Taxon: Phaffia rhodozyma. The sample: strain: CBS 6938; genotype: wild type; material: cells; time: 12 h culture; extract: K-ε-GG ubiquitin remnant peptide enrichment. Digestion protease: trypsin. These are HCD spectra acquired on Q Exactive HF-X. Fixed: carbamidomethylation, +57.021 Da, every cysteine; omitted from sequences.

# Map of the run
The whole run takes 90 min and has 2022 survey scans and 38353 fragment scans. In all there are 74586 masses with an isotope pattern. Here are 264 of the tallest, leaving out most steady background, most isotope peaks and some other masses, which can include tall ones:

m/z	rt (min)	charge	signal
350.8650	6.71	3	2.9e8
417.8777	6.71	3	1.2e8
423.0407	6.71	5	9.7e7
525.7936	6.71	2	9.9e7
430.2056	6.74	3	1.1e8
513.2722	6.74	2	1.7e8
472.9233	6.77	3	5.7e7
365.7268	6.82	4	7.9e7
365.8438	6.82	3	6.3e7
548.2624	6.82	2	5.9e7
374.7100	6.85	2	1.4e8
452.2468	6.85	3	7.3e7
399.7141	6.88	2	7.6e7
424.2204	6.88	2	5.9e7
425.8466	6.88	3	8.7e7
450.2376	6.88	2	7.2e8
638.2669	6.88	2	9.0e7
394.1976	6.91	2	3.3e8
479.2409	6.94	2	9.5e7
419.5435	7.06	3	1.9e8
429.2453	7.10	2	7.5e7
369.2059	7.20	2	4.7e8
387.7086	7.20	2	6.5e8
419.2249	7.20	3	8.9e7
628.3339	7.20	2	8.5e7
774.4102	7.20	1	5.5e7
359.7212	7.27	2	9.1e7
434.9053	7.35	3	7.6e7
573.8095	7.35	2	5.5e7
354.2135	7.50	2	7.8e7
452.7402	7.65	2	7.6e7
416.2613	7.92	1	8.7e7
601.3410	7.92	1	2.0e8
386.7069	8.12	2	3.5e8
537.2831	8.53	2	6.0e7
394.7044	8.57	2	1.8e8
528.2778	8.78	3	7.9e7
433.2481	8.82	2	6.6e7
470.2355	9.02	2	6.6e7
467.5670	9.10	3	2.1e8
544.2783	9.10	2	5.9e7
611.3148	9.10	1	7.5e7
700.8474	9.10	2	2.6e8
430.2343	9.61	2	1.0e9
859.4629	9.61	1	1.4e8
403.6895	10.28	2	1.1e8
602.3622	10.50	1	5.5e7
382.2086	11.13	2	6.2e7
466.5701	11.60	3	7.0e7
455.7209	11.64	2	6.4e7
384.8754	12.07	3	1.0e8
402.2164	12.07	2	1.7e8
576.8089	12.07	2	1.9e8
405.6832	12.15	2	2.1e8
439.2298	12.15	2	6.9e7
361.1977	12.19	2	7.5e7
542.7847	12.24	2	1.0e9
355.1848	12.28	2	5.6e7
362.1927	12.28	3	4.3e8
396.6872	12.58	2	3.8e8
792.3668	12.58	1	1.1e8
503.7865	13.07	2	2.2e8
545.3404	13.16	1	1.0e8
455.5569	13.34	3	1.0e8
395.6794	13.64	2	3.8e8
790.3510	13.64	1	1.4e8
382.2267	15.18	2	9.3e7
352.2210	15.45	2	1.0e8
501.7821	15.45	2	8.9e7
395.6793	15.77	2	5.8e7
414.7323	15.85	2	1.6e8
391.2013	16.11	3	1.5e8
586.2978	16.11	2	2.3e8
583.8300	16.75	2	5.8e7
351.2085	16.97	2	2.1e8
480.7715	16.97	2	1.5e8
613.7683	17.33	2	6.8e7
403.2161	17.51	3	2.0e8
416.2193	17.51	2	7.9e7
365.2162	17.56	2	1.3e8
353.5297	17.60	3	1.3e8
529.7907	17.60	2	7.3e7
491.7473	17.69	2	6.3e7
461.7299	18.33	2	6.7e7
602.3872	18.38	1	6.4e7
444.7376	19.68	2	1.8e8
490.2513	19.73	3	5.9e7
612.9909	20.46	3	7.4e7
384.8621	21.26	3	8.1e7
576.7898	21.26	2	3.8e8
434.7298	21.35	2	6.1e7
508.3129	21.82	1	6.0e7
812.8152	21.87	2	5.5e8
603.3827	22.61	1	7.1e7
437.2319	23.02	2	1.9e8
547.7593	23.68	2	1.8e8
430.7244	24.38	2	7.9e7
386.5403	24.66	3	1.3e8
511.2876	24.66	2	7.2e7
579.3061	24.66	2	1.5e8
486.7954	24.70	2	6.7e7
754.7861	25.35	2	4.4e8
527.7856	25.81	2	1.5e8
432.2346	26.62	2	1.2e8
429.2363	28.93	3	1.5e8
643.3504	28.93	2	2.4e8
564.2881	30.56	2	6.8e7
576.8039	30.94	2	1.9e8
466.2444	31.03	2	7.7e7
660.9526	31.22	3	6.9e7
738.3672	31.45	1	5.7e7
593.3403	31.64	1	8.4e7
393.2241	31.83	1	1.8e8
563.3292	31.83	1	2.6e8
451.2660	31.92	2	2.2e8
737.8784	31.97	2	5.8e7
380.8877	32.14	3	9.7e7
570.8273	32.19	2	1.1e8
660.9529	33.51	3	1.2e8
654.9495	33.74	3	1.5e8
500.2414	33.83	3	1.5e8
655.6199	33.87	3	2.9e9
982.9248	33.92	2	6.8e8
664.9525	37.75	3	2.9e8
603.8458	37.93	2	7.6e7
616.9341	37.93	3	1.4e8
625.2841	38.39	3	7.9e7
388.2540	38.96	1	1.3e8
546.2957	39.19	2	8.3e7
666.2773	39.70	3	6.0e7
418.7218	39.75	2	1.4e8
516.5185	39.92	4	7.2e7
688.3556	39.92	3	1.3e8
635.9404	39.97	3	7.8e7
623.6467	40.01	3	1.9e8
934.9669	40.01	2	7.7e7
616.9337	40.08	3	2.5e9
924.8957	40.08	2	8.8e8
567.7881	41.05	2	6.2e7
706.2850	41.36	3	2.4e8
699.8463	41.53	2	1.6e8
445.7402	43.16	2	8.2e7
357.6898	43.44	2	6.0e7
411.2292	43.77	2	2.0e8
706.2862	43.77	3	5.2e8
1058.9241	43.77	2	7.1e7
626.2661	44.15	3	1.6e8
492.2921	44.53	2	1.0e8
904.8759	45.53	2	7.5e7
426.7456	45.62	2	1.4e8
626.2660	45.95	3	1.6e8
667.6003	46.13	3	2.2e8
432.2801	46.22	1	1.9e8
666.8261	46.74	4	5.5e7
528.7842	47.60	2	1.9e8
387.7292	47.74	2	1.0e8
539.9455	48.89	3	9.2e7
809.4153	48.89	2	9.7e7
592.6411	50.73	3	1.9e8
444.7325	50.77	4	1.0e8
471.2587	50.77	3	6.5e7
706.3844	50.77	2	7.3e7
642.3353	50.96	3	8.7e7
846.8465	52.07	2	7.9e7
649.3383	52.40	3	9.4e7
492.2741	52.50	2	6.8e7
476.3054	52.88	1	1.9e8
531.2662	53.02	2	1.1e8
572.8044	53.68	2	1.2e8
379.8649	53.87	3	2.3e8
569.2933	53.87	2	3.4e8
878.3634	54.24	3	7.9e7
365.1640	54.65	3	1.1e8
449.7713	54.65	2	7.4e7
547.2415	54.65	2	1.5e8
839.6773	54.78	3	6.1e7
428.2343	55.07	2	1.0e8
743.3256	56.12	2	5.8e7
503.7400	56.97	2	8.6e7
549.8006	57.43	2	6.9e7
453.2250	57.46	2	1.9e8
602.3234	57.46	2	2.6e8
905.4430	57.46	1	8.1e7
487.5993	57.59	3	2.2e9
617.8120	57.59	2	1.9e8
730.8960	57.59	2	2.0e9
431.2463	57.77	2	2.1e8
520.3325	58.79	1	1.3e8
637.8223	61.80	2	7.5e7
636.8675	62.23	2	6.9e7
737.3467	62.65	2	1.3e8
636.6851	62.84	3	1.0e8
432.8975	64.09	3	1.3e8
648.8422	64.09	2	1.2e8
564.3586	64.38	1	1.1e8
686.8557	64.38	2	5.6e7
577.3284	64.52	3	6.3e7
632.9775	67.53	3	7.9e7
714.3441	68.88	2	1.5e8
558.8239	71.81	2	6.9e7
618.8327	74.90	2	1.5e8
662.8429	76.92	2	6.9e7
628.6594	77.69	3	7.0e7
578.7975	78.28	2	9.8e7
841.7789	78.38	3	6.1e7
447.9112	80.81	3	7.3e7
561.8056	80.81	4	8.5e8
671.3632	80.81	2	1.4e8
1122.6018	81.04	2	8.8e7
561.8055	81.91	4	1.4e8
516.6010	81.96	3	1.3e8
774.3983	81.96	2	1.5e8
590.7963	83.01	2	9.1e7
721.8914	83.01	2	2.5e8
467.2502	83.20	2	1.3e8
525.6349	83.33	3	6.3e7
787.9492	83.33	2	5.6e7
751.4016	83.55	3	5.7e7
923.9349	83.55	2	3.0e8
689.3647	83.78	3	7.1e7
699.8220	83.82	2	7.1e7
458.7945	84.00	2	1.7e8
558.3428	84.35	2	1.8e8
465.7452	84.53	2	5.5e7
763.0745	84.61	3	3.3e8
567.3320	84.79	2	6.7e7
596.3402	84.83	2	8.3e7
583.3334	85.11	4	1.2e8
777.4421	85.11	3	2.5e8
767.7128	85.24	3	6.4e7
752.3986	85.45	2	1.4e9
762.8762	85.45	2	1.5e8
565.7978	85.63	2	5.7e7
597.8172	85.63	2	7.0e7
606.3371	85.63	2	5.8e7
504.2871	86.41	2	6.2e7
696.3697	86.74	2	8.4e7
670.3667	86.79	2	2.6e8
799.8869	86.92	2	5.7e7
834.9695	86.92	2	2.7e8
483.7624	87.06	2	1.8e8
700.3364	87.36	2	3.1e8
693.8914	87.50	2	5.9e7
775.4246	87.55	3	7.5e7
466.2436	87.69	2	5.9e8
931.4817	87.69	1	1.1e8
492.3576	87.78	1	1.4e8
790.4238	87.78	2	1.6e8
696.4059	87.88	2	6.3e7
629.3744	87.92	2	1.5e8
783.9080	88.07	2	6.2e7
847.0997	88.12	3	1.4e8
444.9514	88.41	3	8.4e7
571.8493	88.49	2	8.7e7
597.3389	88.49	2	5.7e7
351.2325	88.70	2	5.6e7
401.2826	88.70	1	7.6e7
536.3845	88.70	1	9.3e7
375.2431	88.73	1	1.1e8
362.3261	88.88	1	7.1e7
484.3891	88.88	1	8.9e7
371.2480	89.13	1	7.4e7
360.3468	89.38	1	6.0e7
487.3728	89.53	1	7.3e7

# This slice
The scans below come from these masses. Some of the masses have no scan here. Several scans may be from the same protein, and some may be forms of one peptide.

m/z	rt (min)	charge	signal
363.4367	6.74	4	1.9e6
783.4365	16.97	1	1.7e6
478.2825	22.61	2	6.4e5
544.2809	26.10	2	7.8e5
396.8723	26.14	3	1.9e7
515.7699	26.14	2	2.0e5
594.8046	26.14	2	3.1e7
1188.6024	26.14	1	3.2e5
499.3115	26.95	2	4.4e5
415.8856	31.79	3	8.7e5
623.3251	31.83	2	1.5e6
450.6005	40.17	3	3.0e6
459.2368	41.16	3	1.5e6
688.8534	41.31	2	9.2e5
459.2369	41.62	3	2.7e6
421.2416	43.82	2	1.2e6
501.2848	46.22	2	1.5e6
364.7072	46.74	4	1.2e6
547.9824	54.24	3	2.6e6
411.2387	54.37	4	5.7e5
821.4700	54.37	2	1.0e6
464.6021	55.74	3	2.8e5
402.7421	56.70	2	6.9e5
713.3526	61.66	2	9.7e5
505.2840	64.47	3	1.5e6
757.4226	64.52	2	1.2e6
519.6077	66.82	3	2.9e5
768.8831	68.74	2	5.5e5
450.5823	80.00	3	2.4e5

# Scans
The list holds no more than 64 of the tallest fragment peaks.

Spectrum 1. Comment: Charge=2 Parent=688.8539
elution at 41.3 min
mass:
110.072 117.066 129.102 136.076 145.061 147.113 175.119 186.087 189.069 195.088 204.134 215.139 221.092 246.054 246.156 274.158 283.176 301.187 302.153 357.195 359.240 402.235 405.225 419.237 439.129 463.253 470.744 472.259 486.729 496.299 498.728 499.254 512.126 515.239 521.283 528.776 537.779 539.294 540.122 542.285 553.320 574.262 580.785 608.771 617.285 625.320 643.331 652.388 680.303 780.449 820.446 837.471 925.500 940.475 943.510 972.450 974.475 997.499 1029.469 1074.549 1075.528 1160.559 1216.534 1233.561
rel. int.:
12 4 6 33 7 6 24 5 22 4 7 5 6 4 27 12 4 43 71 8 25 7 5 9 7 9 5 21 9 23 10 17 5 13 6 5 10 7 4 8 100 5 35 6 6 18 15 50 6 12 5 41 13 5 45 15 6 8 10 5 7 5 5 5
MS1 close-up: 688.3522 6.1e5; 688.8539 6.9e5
Suggested sequence: MGIMPGHIHTPGK as its M+1 isotope
Probability correct: 99%
Other possibilities: none in contention
Ions assigned: 147.113 y(1) | 204.134 y(2) | 301.187 y(3) | 402.235 y(4) | 539.294 y(5) | 943.510 y(9) | 472.259 y(9)++ | 1074.549 y(10) | 537.779 y(10)++ | 189.069 b(2) | 302.153 b(3) | 974.475 b(9) | 129.102 y(1)-H2O | 283.176 y(3)-H2O | 521.283 y(5)-H2O | 925.500 y(9)-H2O | 463.253 y(9)-H2O++ | 528.776 y(10)-H2O++ | 274.158 a(3) | 405.225 int PGHI | 542.285 int PGHIH | 643.331 int PGHIHT | 110.072 imm H

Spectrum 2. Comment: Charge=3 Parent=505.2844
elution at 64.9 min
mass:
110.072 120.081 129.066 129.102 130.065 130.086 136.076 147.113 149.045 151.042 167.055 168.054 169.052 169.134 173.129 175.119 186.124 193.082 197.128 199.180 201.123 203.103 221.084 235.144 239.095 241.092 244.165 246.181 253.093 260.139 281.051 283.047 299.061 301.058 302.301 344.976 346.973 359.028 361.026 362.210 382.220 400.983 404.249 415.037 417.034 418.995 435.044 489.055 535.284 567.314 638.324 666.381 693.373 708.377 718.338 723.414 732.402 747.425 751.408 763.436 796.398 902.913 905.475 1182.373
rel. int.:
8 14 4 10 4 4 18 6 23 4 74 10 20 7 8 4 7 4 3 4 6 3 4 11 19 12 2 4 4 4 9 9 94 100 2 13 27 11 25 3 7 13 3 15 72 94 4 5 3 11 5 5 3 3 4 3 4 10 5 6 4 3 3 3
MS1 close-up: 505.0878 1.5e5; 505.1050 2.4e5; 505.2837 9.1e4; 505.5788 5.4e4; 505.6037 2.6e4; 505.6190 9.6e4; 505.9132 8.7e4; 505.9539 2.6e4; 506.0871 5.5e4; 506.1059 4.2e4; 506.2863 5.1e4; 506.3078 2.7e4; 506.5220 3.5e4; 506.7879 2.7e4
Suggested sequence: AGTTHLGLPVYGTVK
Probability correct: 90%
Other possibilities: none in contention
Ions assigned: 147.113 y(1) | 246.181 y(2) | 404.249 y(4) | 567.314 y(5) | 666.381 y(6) | 763.436 y(7) | 382.220 y(7)++ | 129.066 b(2) | 638.324 b(7) | 751.408 b(8) | 129.102 y(1)-H2O | 130.086 y(1)-NH3 | 723.414 a(8) | 110.072 imm H | 136.076 imm Y

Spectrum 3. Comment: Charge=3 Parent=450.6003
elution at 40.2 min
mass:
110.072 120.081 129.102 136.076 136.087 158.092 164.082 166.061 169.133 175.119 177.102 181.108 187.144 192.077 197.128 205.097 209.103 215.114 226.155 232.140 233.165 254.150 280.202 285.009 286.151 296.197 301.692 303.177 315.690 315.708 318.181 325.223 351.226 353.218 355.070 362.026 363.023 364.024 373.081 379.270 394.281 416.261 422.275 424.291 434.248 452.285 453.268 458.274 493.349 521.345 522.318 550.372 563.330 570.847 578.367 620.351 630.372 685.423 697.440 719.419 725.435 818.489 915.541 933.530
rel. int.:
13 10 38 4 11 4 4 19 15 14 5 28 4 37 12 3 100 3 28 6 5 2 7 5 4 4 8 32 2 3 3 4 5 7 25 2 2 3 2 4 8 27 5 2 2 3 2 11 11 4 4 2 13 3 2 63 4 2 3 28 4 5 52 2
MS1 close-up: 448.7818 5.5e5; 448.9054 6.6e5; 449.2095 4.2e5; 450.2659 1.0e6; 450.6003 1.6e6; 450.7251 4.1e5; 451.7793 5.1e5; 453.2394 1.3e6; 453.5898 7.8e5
Suggested sequence: AHPKPVVGFIAGR as its M+1 isotope
Probability correct: 99%
Other possibilities: none in contention
Ions assigned: 175.119 y(1) | 232.140 y(2) | 303.177 y(3) | 416.261 y(4) | 563.330 y(5) | 620.351 y(6) | 719.419 y(7) | 818.489 y(8) | 915.541 y(9) | 458.274 y(9)++ | 522.318 y(10)++ | 570.847 y(11)++ | 209.103 b(2) | 434.248 b(4) | 630.372 b(6) | 315.690 b(6)++ | 933.530 b(9) | 158.092 y(1)-NH3 | 215.114 y(2)-NH3 | 286.151 y(3)-NH3 | 181.108 a(2) | 169.133 int PV-CO | 177.102 int GF-CO | 197.128 int PV | 205.097 int GF | 226.155 int PK | 296.197 int PVV | 318.181 int GFI | 325.223 int KPV | 353.218 int PVVG | 422.275 int PKPV | 424.291 int KPVV | 521.345 int PKPVV | 578.367 int PKPVVG | 110.072 imm H | 120.081 imm F

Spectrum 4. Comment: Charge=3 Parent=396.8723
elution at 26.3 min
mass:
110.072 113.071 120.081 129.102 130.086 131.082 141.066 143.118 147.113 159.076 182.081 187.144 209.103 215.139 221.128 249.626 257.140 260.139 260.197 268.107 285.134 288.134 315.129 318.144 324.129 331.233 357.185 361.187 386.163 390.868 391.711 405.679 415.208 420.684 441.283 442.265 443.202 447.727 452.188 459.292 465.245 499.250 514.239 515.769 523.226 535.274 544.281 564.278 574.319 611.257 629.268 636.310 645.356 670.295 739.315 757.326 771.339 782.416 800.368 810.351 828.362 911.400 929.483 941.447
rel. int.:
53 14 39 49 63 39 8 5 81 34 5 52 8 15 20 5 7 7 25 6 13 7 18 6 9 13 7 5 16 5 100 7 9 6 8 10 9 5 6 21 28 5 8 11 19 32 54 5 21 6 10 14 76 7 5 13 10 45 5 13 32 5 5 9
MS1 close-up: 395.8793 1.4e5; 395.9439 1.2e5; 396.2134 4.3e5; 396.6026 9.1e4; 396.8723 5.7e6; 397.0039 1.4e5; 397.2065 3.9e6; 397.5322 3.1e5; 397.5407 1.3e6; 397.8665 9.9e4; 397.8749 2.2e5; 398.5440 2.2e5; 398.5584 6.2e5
Suggested sequence: TGTFHADQAIK
Probability correct: 99%
Other possibilities: none in contention
Ions assigned: 147.113 y(1) | 260.197 y(2) | 331.233 y(3) | 459.292 y(4) | 574.319 y(5) | 645.356 y(6) | 782.416 y(7) | 391.711 y(7)++ | 929.483 y(8) | 465.245 y(8)++ | 515.769 y(9)++ | 544.281 y(10)++ | 159.076 b(2) | 129.102 y(1)-H2O | 130.086 y(1)-NH3 | 441.283 y(4)-H2O | 442.265 y(4)-NH3 | 535.274 y(10)-H2O++ | 141.066 b(2)-H2O | 420.684 b(8)-H2O++ | 911.400 b(9)-H2O | 131.082 a(2) | 390.868 parent-H2O+++ | 209.103 int HA | 257.140 int FH-CO | 285.134 int FH | 315.129 int ADQ | 324.129 int HAD | 443.202 int GTFH | 452.188 int HADQ | 110.072 imm H | 120.081 imm F

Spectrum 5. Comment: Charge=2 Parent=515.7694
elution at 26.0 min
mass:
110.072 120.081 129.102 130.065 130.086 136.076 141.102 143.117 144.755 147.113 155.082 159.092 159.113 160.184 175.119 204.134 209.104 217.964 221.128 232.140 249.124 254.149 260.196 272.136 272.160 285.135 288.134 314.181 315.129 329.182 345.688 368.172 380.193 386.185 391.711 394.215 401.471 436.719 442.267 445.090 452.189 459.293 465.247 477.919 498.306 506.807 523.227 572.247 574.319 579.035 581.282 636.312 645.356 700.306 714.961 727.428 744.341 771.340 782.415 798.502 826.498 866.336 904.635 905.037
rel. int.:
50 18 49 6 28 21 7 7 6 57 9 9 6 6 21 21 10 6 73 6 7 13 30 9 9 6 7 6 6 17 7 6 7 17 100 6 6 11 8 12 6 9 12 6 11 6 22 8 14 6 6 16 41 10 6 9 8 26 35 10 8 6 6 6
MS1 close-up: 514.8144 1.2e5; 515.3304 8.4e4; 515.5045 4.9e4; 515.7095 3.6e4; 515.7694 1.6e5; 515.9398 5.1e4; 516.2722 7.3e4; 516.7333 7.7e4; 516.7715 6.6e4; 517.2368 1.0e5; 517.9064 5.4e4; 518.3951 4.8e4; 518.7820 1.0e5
Against scan 4, this peptide measures about 158.07 Da lighter. The two peak together, so the shorter may have broken off the longer in the ion source. Recurring here: scan 4's y(1), y(2), y(4), y(5), y(6), y(7), y(7)++ and y(8)++.
Suggested sequence: TFHADQAIK
Probability correct: 99%
Other possibilities: none in contention
Ions assigned: 147.113 y(1) | 260.196 y(2) | 459.293 y(4) | 574.319 y(5) | 645.356 y(6) | 782.415 y(7) | 391.711 y(7)++ | 465.247 y(8)++ | 249.124 b(2) | 386.185 b(3) | 572.247 b(5) | 700.306 b(6) | 771.340 b(7) | 129.102 y(1)-H2O | 130.086 y(1)-NH3 | 442.267 y(4)-NH3 | 368.172 b(3)-H2O | 221.128 a(2) | 209.104 int HA | 285.135 int FH | 315.129 int ADQ | 452.189 int HADQ | 110.072 imm H | 120.081 imm F

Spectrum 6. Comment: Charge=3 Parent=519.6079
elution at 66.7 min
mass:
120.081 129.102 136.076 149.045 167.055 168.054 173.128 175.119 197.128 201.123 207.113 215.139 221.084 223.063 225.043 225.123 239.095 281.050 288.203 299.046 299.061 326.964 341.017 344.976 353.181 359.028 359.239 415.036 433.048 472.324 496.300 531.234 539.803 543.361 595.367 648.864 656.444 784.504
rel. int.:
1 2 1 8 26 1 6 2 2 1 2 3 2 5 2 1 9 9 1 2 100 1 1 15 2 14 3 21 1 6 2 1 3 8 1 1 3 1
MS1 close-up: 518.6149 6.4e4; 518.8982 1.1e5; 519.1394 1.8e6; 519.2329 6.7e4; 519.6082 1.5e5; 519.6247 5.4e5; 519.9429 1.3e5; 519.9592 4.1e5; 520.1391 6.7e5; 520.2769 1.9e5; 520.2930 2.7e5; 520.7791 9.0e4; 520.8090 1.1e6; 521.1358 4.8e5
Suggested sequence: TVYDPSGELVAIHR
Probability correct: 80%
Other possibilities: something else (20%)
Ions assigned: 175.119 y(1) | 496.300 y(4) | 595.367 y(5) | 539.803 y(10)++ | 201.123 b(2) | 173.128 a(2) | 136.076 imm Y

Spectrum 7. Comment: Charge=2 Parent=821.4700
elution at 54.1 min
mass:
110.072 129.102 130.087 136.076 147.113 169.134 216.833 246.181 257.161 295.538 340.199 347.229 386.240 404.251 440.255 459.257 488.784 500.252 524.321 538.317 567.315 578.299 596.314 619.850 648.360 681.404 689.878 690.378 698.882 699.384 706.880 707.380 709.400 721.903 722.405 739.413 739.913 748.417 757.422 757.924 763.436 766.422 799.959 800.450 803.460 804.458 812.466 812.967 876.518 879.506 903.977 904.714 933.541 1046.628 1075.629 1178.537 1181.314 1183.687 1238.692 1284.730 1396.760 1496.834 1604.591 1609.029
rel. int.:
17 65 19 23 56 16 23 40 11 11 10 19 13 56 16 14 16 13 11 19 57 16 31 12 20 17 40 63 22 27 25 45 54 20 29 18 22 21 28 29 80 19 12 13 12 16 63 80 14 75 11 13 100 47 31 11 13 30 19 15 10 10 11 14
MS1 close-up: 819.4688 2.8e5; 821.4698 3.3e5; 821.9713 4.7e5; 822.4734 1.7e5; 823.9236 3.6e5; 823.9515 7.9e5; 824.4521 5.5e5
Compared with scan 2, this peptide measures about 128.09 Da heavier. Recurring here: that scan's y(1), y(2), y(4), y(5) and y(7). Shifted by that mass: scan 2's b(2) to 257.161 (b(3) here), b(7) to 766.422 (b(8) here), b(8) to 879.506 (b(9) here).
Suggested sequence: KAGTTHLGLPVYGTVK
Probability correct: 99%
Other possibilities: none in contention
Ions assigned: 147.113 y(1) | 246.181 y(2) | 347.229 y(3) | 404.251 y(4) | 567.315 y(5) | 763.436 y(7) | 876.518 y(8) | 933.541 y(9) | 1046.628 y(10) | 1183.687 y(11) | 1284.730 y(12) | 721.903 y(14)++ | 757.422 y(15)++ | 257.161 b(3) | 459.257 b(5) | 596.314 b(6) | 709.400 b(7) | 766.422 b(8) | 879.506 b(9) | 440.255 b(9)++ | 488.784 b(10)++ | 1075.629 b(11) | 538.317 b(11)++ | 1238.692 b(12) | 619.850 b(12)++ | 648.360 b(13)++ | 1396.760 b(14) | 698.882 b(14)++ | 748.417 b(15)++ | 129.102 y(1)-H2O | 130.087 y(1)-NH3 | 386.240 y(4)-H2O | 340.199 b(4)-H2O | 578.299 b(6)-H2O | 689.878 b(14)-H2O++ | 739.413 b(15)-H2O++ | 681.404 a(7) | 812.466 parent-H2O++ | 110.072 imm H | 136.076 imm Y | 690.378 b(14)-H2O++ iso1 | 699.384 b(14)++ iso1 | 722.405 y(14)++ iso1 | 739.913 b(15)-H2O++ iso1 | 757.924 y(15)++ iso1 | 812.967 parent-H2O++ iso1

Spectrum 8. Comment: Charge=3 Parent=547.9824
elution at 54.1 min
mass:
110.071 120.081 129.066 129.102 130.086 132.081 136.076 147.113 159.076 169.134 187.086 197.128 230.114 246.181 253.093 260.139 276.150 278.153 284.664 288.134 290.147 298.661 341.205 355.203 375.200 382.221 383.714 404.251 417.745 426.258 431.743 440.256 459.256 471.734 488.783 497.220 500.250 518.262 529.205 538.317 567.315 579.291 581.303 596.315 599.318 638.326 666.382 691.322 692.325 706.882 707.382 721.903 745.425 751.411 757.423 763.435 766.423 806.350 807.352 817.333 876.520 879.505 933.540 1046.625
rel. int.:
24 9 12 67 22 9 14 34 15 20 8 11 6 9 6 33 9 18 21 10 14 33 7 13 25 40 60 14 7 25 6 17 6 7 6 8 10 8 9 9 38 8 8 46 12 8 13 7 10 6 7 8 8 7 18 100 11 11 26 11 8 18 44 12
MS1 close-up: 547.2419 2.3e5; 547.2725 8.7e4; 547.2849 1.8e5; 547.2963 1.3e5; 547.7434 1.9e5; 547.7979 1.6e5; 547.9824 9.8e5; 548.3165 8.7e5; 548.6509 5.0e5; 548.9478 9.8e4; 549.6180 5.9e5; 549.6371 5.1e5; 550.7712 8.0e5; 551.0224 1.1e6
Same neutral mass as scan 7, in a different charge state and at about the same time. The peaks in common include that scan's y(4), y(5), y(7), y(8), y(9), y(10), y(14)++ and y(15)++.
Suggested sequence: KAGTTHLGLPVYGTVK
Probability correct: 99%
Other possibilities: none in contention
Ions assigned: 147.113 y(1) | 246.181 y(2) | 404.251 y(4) | 567.315 y(5) | 666.382 y(6) | 763.435 y(7) | 382.221 y(7)++ | 876.520 y(8) | 933.540 y(9) | 1046.625 y(10) | 721.903 y(14)++ | 757.423 y(15)++ | 459.256 b(5) | 596.315 b(6) | 298.661 b(6)++ | 355.203 b(7)++ | 766.423 b(8) | 383.714 b(8)++ | 879.505 b(9) | 440.256 b(9)++ | 488.783 b(10)++ | 538.317 b(11)++ | 129.102 y(1)-H2O | 130.086 y(1)-NH3 | 745.425 y(7)-H2O | 120.081 b(3)-H2O++ | 579.291 b(6)-NH3 | 290.147 b(6)-NH3++ | 375.200 b(8)-NH3++ | 431.743 b(9)-NH3++ | 129.066 int AG | 159.076 int GT | 169.134 int PV-CO | 197.128 int PV | 230.114 int AGT | 518.262 int PVYGT | 110.071 imm H | 136.076 imm Y

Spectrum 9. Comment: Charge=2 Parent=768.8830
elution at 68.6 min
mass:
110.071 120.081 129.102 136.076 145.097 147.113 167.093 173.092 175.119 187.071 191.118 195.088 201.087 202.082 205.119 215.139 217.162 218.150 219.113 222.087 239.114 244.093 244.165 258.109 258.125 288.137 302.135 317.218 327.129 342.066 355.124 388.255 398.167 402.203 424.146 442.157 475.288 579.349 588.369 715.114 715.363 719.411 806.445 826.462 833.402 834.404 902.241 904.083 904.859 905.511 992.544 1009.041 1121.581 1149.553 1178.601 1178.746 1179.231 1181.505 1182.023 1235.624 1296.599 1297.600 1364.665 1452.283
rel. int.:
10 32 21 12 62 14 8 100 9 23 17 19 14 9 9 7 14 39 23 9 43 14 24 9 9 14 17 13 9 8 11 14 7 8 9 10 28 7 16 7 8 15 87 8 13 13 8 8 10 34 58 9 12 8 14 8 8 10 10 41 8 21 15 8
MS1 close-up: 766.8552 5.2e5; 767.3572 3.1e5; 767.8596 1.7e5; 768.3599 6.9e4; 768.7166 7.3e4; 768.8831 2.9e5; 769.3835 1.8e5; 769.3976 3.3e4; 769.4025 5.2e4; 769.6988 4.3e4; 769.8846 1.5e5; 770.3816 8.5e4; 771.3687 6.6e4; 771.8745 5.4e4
Suggested sequence: TAEGGESVSMLSAVAK
Probability correct: 99%
Other possibilities: none in contention
Ions assigned: 147.113 y(1) | 218.150 y(2) | 317.218 y(3) | 388.255 y(4) | 475.288 y(5) | 588.369 y(6) | 719.411 y(7) | 806.445 y(8) | 905.511 y(9) | 992.544 y(10) | 1121.581 y(11) | 1178.601 y(12) | 1235.624 y(13) | 1364.665 y(14) | 173.092 b(2) | 302.135 b(3) | 129.102 y(1)-H2O | 398.167 b(5)-H2O | 145.097 a(2) | 187.071 int EG | 201.087 int AE | 244.093 int EGG | 258.109 int AEG

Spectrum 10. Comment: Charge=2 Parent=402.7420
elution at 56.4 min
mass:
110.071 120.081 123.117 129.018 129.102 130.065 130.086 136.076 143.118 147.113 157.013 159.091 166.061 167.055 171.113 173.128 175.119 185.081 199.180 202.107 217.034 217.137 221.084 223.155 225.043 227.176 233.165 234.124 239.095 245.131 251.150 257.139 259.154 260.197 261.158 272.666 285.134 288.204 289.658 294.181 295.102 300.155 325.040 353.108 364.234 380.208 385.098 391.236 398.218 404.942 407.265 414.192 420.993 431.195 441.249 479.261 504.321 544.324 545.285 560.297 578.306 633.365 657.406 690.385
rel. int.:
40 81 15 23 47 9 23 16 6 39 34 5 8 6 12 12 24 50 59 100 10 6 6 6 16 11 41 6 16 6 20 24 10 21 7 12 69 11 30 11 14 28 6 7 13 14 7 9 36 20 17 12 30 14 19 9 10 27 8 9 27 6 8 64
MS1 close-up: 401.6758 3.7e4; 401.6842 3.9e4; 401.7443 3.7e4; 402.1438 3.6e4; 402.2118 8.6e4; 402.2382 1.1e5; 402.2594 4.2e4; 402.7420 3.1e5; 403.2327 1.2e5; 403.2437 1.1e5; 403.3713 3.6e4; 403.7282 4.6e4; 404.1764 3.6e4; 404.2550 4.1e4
Suggested sequence: IGELMLK as its M+1 isotope
Probability correct: 99%
Other possibilities: none in contention
Ions assigned: 147.113 y(1) | 260.197 y(2) | 391.236 y(3) | 504.321 y(4) | 633.365 y(5) | 690.385 y(6) | 171.113 b(2) | 300.155 b(3) | 129.102 y(1)-H2O | 130.086 y(1)-NH3 | 143.118 a(2)

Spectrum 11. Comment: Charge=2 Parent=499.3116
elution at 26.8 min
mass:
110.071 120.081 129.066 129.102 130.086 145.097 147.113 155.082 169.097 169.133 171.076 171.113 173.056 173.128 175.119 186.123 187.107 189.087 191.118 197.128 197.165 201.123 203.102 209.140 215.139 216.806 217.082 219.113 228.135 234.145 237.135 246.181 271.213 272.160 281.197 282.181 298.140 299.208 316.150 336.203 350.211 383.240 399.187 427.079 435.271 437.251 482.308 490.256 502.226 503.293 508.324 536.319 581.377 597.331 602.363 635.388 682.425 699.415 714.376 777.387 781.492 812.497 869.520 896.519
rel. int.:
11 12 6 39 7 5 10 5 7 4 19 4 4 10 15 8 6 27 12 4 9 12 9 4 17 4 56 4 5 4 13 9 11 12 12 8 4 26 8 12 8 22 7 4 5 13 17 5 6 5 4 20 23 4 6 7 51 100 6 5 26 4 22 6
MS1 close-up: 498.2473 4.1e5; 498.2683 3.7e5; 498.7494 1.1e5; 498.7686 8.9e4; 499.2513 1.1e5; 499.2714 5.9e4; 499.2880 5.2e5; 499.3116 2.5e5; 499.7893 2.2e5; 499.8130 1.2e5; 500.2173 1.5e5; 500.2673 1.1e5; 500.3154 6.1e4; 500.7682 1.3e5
Suggested sequence: KGIPVTVQR
Probability correct: 99%
Other possibilities: none in contention
Ions assigned: 175.119 y(1) | 503.293 y(4) | 602.363 y(5) | 699.415 y(6) | 350.211 y(6)++ | 812.497 y(7) | 869.520 y(8) | 186.123 b(2) | 299.208 b(3) | 169.097 b(2)-NH3 | 281.197 b(3)-H2O | 282.181 b(3)-NH3 | 271.213 a(3)
Further peaks fit a co-eluting peptide: TDVTVVHVK/2 at m/z 499.29, with 147.113 y(1) | 217.082 b(2) | 246.181 y(2) | 316.150 b(3) | 383.240 y(3) | 482.308 y(4) | 581.377 y(5) | 682.425 y(6) | 781.492 y(7) | 896.519 y(8)

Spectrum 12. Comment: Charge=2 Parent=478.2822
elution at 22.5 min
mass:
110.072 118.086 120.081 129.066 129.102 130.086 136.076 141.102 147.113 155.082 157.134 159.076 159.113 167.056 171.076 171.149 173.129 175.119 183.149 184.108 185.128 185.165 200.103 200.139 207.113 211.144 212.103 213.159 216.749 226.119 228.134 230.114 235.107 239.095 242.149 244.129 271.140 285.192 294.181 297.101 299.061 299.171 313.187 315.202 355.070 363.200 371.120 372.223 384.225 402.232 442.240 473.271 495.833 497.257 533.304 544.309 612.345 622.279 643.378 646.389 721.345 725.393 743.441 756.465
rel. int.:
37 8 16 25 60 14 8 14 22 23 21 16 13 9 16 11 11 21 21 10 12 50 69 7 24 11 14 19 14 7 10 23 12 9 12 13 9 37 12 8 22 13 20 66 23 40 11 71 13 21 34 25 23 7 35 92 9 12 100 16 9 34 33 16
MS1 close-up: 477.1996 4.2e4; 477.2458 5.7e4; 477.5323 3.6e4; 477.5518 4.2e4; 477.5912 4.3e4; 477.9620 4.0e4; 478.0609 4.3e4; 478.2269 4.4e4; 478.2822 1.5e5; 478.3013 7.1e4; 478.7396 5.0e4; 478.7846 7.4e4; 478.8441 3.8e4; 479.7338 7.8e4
Suggested sequence: AGAIVAASPAK
Probability correct: 99%
Other possibilities: none in contention
Ions assigned: 147.113 y(1) | 315.202 y(3) | 402.232 y(4) | 473.271 y(5) | 544.309 y(6) | 643.378 y(7) | 756.465 y(8) | 129.066 b(2) | 200.103 b(3) | 313.187 b(4) | 129.102 y(1)-H2O | 130.086 y(1)-NH3 | 200.139 y(2)-H2O | 384.225 y(4)-H2O | 228.134 y(5)-H2O++ | 285.192 a(4) | 212.103 int AAS-H2O | 230.114 int AAS | 242.149 int GAI

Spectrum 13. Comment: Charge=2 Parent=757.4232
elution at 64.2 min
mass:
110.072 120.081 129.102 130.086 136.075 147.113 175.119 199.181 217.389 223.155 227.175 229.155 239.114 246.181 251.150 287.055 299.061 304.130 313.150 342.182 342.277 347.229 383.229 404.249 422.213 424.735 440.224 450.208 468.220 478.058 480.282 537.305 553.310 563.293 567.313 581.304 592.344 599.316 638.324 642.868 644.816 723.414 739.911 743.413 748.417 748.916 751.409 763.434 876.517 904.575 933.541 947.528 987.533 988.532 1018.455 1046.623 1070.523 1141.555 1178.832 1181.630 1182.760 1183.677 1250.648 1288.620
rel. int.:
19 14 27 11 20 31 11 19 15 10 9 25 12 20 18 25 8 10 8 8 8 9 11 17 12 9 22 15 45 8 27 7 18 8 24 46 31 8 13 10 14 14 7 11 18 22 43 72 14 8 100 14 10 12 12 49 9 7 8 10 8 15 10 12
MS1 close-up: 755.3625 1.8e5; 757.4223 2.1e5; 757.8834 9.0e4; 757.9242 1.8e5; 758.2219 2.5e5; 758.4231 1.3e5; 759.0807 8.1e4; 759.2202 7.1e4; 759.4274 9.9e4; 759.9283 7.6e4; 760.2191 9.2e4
The same neutral mass as scan 2, in a different charge state. The peaks in common include that scan's b(7), b(8), y(1), y(2), y(4), y(5) and y(7).
Suggested sequence: AGTTHLGLPVYGTVK
Probability correct: 99%
Other possibilities: none in contention
Ions assigned: 147.113 y(1) | 246.181 y(2) | 347.229 y(3) | 404.249 y(4) | 567.313 y(5) | 763.434 y(7) | 876.517 y(8) | 933.541 y(9) | 1046.623 y(10) | 1183.677 y(11) | 592.344 y(11)++ | 642.868 y(12)++ | 468.220 b(5) | 581.304 b(6) | 638.324 b(7) | 751.409 b(8) | 424.735 b(9)++ | 947.528 b(10) | 129.102 y(1)-H2O | 130.086 y(1)-NH3 | 229.155 y(2)-NH3 | 313.150 b(4)-H2O | 450.208 b(5)-H2O | 563.293 b(6)-H2O | 1250.648 b(13)-H2O | 440.224 a(5) | 553.310 a(6) | 723.414 a(8) | 748.417 parent-H2O++ | 223.155 int HL-CO | 239.114 int TH | 251.150 int HL | 110.072 imm H | 136.075 imm Y | 748.916 parent-H2O++ iso1

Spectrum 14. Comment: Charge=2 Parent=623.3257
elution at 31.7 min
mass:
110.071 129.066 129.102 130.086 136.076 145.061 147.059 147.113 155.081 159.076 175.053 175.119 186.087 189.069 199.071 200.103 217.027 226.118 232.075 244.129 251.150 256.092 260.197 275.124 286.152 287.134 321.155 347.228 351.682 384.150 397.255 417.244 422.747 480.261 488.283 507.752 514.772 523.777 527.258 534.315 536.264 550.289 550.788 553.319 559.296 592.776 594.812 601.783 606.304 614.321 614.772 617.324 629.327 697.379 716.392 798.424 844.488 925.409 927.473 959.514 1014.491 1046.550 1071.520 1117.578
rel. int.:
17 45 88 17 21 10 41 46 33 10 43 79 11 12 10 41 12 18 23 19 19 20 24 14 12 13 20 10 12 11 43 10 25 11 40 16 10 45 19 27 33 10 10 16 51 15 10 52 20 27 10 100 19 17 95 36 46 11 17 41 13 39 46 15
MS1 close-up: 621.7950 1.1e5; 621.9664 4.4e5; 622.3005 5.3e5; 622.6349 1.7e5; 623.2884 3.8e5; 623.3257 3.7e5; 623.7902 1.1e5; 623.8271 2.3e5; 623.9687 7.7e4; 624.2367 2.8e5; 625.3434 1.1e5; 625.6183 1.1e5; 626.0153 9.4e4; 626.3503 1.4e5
Suggested sequence: GAASDKVEALER
Probability correct: 99%
Other possibilities: none in contention
Ions assigned: 175.119 y(1) | 417.244 y(3) | 488.283 y(4) | 617.324 y(5) | 716.392 y(6) | 844.488 y(7) | 422.747 y(7)++ | 959.514 y(8) | 480.261 y(8)++ | 1046.550 y(9) | 523.777 y(9)++ | 1117.578 y(10) | 559.296 y(10)++ | 594.812 y(11)++ | 129.066 b(2) | 200.103 b(3) | 287.134 b(4) | 629.327 b(7) | 1071.520 b(11) | 536.264 b(11)++ | 286.152 y(2)-H2O | 514.772 y(9)-H2O++ | 550.289 y(10)-H2O++ | 550.788 y(10)-NH3++ | 384.150 b(5)-H2O | 527.258 b(11)-H2O++ | 614.321 parent-H2O++ | 159.076 int AS | 244.129 int DK

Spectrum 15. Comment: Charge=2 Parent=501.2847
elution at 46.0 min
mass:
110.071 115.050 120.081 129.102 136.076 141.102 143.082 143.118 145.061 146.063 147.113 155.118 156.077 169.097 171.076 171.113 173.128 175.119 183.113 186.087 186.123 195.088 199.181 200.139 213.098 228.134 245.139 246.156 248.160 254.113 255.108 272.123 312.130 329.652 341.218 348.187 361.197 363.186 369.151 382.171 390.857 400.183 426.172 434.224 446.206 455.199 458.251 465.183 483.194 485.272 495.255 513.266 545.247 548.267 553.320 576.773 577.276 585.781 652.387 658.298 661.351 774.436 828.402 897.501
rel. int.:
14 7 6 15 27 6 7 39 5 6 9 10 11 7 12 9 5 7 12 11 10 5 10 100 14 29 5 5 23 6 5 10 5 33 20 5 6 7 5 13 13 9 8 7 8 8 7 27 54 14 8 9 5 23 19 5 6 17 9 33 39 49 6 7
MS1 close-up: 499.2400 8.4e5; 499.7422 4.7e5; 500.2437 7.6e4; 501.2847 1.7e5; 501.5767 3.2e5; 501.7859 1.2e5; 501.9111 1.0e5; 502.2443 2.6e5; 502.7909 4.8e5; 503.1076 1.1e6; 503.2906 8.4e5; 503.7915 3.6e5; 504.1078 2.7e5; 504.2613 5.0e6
Suggested sequence: NLLINADTK
Probability correct: 99%
Other possibilities: none in contention
Ions assigned: 147.113 y(1) | 248.160 y(2) | 363.186 y(3) | 434.224 y(4) | 548.267 y(5) | 661.351 y(6) | 774.436 y(7) | 228.134 b(2) | 341.218 b(3) | 129.102 y(1)-H2O | 200.139 a(2)

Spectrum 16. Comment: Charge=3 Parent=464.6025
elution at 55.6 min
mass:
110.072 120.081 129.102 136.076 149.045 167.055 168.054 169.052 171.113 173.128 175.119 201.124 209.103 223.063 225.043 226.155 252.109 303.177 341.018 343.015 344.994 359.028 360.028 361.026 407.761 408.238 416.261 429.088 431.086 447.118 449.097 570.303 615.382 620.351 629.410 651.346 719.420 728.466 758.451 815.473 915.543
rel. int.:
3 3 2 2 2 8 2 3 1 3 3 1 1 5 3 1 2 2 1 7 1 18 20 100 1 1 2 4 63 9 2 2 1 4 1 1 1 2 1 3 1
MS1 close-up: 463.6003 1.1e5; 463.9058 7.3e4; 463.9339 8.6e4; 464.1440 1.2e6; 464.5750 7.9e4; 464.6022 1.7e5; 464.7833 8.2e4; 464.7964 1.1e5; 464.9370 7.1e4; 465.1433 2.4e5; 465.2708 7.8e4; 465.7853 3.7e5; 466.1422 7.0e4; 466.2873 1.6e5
Suggested sequence: [Carbamyl]-AHPKPVVGFIAGR
Probability correct: 35%
Other possibilities: something else (65%)
Ions assigned: 175.119 y(1) | 303.177 y(3) | 416.261 y(4) | 620.351 y(6) | 719.420 y(7) | 915.543 y(9) | 252.109 b(2) | 110.072 imm H | 120.081 imm F

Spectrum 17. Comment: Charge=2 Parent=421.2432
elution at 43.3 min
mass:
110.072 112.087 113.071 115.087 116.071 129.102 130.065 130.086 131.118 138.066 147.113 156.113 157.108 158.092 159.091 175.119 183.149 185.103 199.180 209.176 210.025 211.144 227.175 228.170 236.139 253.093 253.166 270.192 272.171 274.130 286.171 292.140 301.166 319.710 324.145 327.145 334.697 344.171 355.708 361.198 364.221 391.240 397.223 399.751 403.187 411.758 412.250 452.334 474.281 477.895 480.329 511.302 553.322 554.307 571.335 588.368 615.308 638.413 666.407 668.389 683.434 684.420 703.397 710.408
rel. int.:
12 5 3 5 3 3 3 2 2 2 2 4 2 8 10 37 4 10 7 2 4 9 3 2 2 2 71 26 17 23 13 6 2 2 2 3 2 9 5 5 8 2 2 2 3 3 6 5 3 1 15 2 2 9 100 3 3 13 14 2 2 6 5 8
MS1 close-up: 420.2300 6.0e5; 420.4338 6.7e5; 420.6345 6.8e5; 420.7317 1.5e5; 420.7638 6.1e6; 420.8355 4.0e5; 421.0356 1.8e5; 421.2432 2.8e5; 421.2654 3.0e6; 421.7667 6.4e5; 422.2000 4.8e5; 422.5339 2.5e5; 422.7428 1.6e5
Suggested sequence: no confident match

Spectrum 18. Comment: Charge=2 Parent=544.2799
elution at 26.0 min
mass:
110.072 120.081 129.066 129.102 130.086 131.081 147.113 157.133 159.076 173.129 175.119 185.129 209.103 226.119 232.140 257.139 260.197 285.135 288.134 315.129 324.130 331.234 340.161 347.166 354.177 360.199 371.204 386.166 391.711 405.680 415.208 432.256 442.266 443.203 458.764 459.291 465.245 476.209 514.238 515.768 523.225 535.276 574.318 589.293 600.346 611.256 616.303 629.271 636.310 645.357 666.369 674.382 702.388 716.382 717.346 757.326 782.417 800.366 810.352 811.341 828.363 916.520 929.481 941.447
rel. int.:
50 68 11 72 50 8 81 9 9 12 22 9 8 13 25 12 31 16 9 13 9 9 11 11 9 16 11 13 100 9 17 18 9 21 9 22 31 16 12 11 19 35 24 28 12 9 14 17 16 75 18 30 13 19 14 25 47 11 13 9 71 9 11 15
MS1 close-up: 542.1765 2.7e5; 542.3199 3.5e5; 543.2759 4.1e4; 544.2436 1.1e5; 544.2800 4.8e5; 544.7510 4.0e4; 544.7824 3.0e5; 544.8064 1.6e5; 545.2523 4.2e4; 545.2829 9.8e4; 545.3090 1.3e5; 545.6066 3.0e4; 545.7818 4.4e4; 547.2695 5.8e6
Compared with scan 5, this peptide measures about 57.02 Da heavier. Shared peaks include scan 5's y(1), y(2), y(4), y(5), y(6), y(7), y(7)++ and y(8)++. Shifted by that mass: that scan's b(3) to 443.203 (b(4) here), b(5) to 629.271 (b(6) here), b(6) to 757.326 (b(7) here), b(7) to 828.363 (b(8) here).
Suggested sequence: GTFHADQAIK
Probability correct: 99%
Other possibilities: none in contention
Ions assigned: 147.113 y(1) | 260.197 y(2) | 331.234 y(3) | 459.291 y(4) | 574.318 y(5) | 645.357 y(6) | 782.417 y(7) | 391.711 y(7)++ | 929.481 y(8) | 465.245 y(8)++ | 515.768 y(9)++ | 159.076 b(2) | 443.203 b(4) | 514.238 b(5) | 629.271 b(6) | 757.326 b(7) | 828.363 b(8) | 941.447 b(9) | 129.102 y(1)-H2O | 130.086 y(1)-NH3 | 442.266 y(4)-NH3 | 288.134 b(3)-H2O | 611.256 b(6)-H2O | 810.352 b(8)-H2O | 811.341 b(8)-NH3 | 405.680 b(8)-H2O++ | 131.081 a(2) | 415.208 a(4) | 800.366 a(8) | 535.276 parent-H2O++ | 157.133 int AI-CO | 185.129 int AI | 209.103 int HA | 257.139 int FH-CO | 285.135 int FH | 315.129 int ADQ | 324.130 int HAD | 386.166 int ADQA | 110.072 imm H | 120.081 imm F

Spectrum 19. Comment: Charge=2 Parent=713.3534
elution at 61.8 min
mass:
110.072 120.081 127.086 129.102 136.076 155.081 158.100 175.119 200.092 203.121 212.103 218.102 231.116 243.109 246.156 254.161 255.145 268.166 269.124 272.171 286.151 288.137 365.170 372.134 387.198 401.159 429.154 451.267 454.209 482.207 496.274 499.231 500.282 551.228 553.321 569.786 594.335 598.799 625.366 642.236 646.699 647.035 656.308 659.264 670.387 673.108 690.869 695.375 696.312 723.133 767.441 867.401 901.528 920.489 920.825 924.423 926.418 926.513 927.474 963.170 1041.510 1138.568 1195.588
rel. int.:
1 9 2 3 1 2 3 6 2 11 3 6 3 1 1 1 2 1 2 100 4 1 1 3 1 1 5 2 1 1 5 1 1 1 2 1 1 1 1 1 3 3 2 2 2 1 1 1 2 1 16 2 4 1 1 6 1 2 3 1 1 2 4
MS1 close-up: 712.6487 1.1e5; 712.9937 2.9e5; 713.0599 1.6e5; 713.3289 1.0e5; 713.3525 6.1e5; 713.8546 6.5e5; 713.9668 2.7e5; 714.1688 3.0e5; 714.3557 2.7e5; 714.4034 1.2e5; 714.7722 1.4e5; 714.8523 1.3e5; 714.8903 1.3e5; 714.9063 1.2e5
Suggested sequence: MVGPNCPGIIDPR
Probability correct: 99%
Other possibilities: none in contention
Ions assigned: 175.119 y(1) | 272.171 y(2) | 387.198 y(3) | 500.282 y(4) | 670.387 y(6) | 767.441 y(7) | 927.474 y(8) | 1041.510 y(9) | 1138.568 y(10) | 569.786 y(10)++ | 1195.588 y(11) | 231.116 b(2) | 288.137 b(3) | 499.231 b(5) | 659.264 b(6) | 926.418 b(9) | 254.161 y(2)-H2O | 255.145 y(2)-NH3 | 482.207 b(5)-NH3 | 642.236 b(6)-NH3 | 203.121 a(2) | 127.086 int GP-CO | 155.081 int GP | 212.103 int PN | 268.166 int PGI | 269.124 int GPN | 372.134 int PNC | 429.154 int GPNC | 496.274 int PGIID

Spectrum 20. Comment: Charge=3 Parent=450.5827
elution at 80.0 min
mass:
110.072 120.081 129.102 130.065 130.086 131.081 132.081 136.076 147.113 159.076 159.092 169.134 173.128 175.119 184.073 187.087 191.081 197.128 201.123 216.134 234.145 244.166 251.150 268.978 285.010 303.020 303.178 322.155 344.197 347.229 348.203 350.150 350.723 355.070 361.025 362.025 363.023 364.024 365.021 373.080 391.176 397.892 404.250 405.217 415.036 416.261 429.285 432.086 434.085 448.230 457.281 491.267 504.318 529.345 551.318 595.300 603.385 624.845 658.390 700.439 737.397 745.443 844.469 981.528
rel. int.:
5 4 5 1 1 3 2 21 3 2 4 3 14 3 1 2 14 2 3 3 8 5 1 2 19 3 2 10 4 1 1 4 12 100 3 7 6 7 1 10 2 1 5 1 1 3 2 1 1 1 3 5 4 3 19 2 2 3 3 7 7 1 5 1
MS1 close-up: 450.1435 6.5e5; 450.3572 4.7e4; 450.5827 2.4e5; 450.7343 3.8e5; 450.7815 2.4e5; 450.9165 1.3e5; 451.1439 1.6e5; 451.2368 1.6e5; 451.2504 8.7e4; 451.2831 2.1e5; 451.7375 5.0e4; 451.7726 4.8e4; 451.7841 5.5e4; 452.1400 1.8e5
Suggested sequence: TGPLHWELLQR
Probability correct: 90%
Other possibilities: none in contention
Ions assigned: 175.119 y(1) | 303.178 y(2) | 416.261 y(3) | 529.345 y(4) | 658.390 y(5) | 844.469 y(6) | 981.528 y(7) | 491.267 y(7)++ | 397.892 y(9)+++ | 624.845 y(10)++ | 159.076 b(2) | 131.081 a(2) | 110.072 imm H | 159.092 imm W

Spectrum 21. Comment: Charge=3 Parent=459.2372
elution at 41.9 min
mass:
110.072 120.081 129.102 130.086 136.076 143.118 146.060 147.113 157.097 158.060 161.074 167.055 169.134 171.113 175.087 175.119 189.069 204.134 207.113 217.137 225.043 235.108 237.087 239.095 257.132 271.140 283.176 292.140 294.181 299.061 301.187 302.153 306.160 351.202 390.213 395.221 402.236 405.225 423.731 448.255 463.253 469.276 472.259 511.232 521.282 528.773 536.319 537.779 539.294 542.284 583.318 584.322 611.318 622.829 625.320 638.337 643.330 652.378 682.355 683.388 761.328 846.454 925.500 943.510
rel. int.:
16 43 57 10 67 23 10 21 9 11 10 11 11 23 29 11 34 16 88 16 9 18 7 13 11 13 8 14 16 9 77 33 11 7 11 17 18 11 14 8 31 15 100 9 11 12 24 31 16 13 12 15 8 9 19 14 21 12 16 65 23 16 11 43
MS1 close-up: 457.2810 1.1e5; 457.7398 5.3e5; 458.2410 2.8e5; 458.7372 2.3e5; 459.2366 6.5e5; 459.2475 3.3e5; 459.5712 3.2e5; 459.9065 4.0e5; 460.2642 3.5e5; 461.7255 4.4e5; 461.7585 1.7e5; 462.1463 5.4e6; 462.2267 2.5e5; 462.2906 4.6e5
Suggested sequence: MGIMPGHIHTPGK
Probability correct: 99%
Other possibilities: none in contention
Ions assigned: 147.113 y(1) | 204.134 y(2) | 301.187 y(3) | 402.236 y(4) | 539.294 y(5) | 652.378 y(6) | 395.221 y(7)++ | 846.454 y(8) | 423.731 y(8)++ | 943.510 y(9) | 472.259 y(9)++ | 537.779 y(10)++ | 622.829 y(12)++ | 189.069 b(2) | 302.153 b(3) | 129.102 y(1)-H2O | 130.086 y(1)-NH3 | 283.176 y(3)-H2O | 521.282 y(5)-H2O | 925.500 y(9)-H2O | 463.253 y(9)-H2O++ | 528.773 y(10)-H2O++ | 161.074 a(2) | 143.118 int GI-CO | 171.113 int GI | 292.140 int PGH | 405.225 int PGHI | 542.284 int PGHIH | 643.330 int PGHIHT | 110.072 imm H

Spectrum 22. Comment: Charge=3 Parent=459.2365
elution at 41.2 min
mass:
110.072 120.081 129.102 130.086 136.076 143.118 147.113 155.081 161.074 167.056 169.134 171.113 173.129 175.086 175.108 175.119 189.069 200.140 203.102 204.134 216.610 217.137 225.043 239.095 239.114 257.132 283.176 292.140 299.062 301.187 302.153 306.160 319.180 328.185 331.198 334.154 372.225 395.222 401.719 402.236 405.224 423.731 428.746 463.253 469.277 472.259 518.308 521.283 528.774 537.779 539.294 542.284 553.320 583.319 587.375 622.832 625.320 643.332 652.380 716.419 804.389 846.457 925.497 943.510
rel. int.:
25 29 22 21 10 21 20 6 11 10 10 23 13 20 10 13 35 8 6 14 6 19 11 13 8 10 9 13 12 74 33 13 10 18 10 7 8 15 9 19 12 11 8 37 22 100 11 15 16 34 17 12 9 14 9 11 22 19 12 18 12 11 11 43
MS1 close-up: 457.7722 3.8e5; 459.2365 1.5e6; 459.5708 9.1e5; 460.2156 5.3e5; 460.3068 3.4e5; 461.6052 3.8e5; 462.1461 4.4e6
The same precursor as scan 21. Shared peaks include scan 21's y(6), y(7)++, y(8), y(8)++, y(9), y(9)++, y(10)++ and y(12)++.
Suggested sequence: MGIMPGHIHTPGK
Probability correct: 99%
Other possibilities: none in contention
Ions assigned: 147.113 y(1) | 204.134 y(2) | 301.187 y(3) | 402.236 y(4) | 539.294 y(5) | 652.380 y(6) | 395.222 y(7)++ | 846.457 y(8) | 423.731 y(8)++ | 943.510 y(9) | 472.259 y(9)++ | 537.779 y(10)++ | 622.832 y(12)++ | 189.069 b(2) | 302.153 b(3) | 129.102 y(1)-H2O | 130.086 y(1)-NH3 | 283.176 y(3)-H2O | 521.283 y(5)-H2O | 925.497 y(9)-H2O | 463.253 y(9)-H2O++ | 528.774 y(10)-H2O++ | 161.074 a(2) | 143.118 int GI-CO | 155.081 int PG | 171.113 int GI | 239.114 int HT | 292.140 int PGH | 405.224 int PGHI | 542.284 int PGHIH | 643.332 int PGHIHT | 110.072 imm H

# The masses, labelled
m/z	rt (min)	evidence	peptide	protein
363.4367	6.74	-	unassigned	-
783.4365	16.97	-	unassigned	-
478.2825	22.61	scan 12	AGAIVAASPAK	Succinate--CoA ligase [ADP-forming] subunit alpha, mitochondrial (A0A0F7SM56)
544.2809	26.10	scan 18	GTFHADQAIK	Succinate--CoA ligase [ADP-forming] subunit alpha, mitochondrial (A0A0F7SM56)
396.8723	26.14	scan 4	TGTFHADQAIK	Succinate--CoA ligase [ADP-forming] subunit alpha, mitochondrial (A0A0F7SM56)
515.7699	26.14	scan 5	TFHADQAIK	Succinate--CoA ligase [ADP-forming] subunit alpha, mitochondrial (A0A0F7SM56)
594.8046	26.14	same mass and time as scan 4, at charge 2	TGTFHADQAIK	Succinate--CoA ligase [ADP-forming] subunit alpha, mitochondrial (A0A0F7SM56)
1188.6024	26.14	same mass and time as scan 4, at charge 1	TGTFHADQAIK	Succinate--CoA ligase [ADP-forming] subunit alpha, mitochondrial (A0A0F7SM56)
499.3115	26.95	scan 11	KGIPVTVQR	Carbon-nitrogen hydrolase (A0A0F7SW05)
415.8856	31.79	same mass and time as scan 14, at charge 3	GAASDKVEALER	Succinate--CoA ligase [ADP-forming] subunit alpha, mitochondrial (A0A0F7SM56)
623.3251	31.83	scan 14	GAASDKVEALER	Succinate--CoA ligase [ADP-forming] subunit alpha, mitochondrial (A0A0F7SM56)
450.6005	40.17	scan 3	AHPKPVVGFIAGR as its M+1 isotope	Succinate--CoA ligase [ADP-forming] subunit alpha, mitochondrial (A0A0F7SM56)
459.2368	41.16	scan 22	MGIMPGHIHTPGK	Succinate--CoA ligase [ADP-forming] subunit alpha, mitochondrial (A0A0F7SM56)
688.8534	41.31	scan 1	MGIMPGHIHTPGK as its M+1 isotope	Succinate--CoA ligase [ADP-forming] subunit alpha, mitochondrial (A0A0F7SM56)
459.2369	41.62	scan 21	MGIMPGHIHTPGK	Succinate--CoA ligase [ADP-forming] subunit alpha, mitochondrial (A0A0F7SM56)
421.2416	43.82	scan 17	unassigned	-
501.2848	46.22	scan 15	NLLINADTK	Succinate--CoA ligase [ADP-forming] subunit alpha, mitochondrial (A0A0F7SM56)
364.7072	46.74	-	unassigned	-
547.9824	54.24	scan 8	KAGTTHLGLPVYGTVK	Succinate--CoA ligase [ADP-forming] subunit alpha, mitochondrial (A0A0F7SM56)
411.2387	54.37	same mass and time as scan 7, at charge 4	KAGTTHLGLPVYGTVK	Succinate--CoA ligase [ADP-forming] subunit alpha, mitochondrial (A0A0F7SM56)
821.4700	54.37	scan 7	KAGTTHLGLPVYGTVK	Succinate--CoA ligase [ADP-forming] subunit alpha, mitochondrial (A0A0F7SM56)
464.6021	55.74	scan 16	[Carbamyl]-AHPKPVVGFIAGR (only a guess)	Succinate--CoA ligase [ADP-forming] subunit alpha, mitochondrial (A0A0F7SM56), if the peptide is right
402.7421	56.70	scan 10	IGELMLK as its M+1 isotope	Succinate--CoA ligase [ADP-forming] subunit alpha, mitochondrial (A0A0F7SM56)
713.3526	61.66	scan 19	MVGPNCPGIIDPR	Succinate--CoA ligase [ADP-forming] subunit alpha, mitochondrial (A0A0F7SM56)
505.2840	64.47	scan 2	AGTTHLGLPVYGTVK	Succinate--CoA ligase [ADP-forming] subunit alpha, mitochondrial (A0A0F7SM56)
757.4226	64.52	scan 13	AGTTHLGLPVYGTVK	Succinate--CoA ligase [ADP-forming] subunit alpha, mitochondrial (A0A0F7SM56)
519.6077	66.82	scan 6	TVYDPSGELVAIHR (uncertain)	Carbon-nitrogen hydrolase (A0A0F7SW05), if the peptide is right
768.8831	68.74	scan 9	TAEGGESVSMLSAVAK	Carbon-nitrogen hydrolase (A0A0F7SW05)
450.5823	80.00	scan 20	TGPLHWELLQR	Carbon-nitrogen hydrolase (A0A0F7SW05)

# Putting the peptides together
- Scans 1, 2, 3, 4, 5, 7, 8, 10, 12, 13, 14, 15, 18, 19, 21 and 22: 12 peptides of Succinate--CoA ligase [ADP-forming] subunit alpha, mitochondrial (A0A0F7SM56, Phaffia rhodozyma). These scans cover residues 32-40, 50-60, 73-88, 150-162, 166-178, 261-273 and 293-322 of its 330 residues. Scan 16 may belong here too.
- Scans 9, 11 and 20: 3 peptides of Carbon-nitrogen hydrolase (A0A0F7SW05, Phaffia rhodozyma). These scans cover residues 86-101, 212-222 and 286-294 of its 304 residues. Scan 6 may belong here too.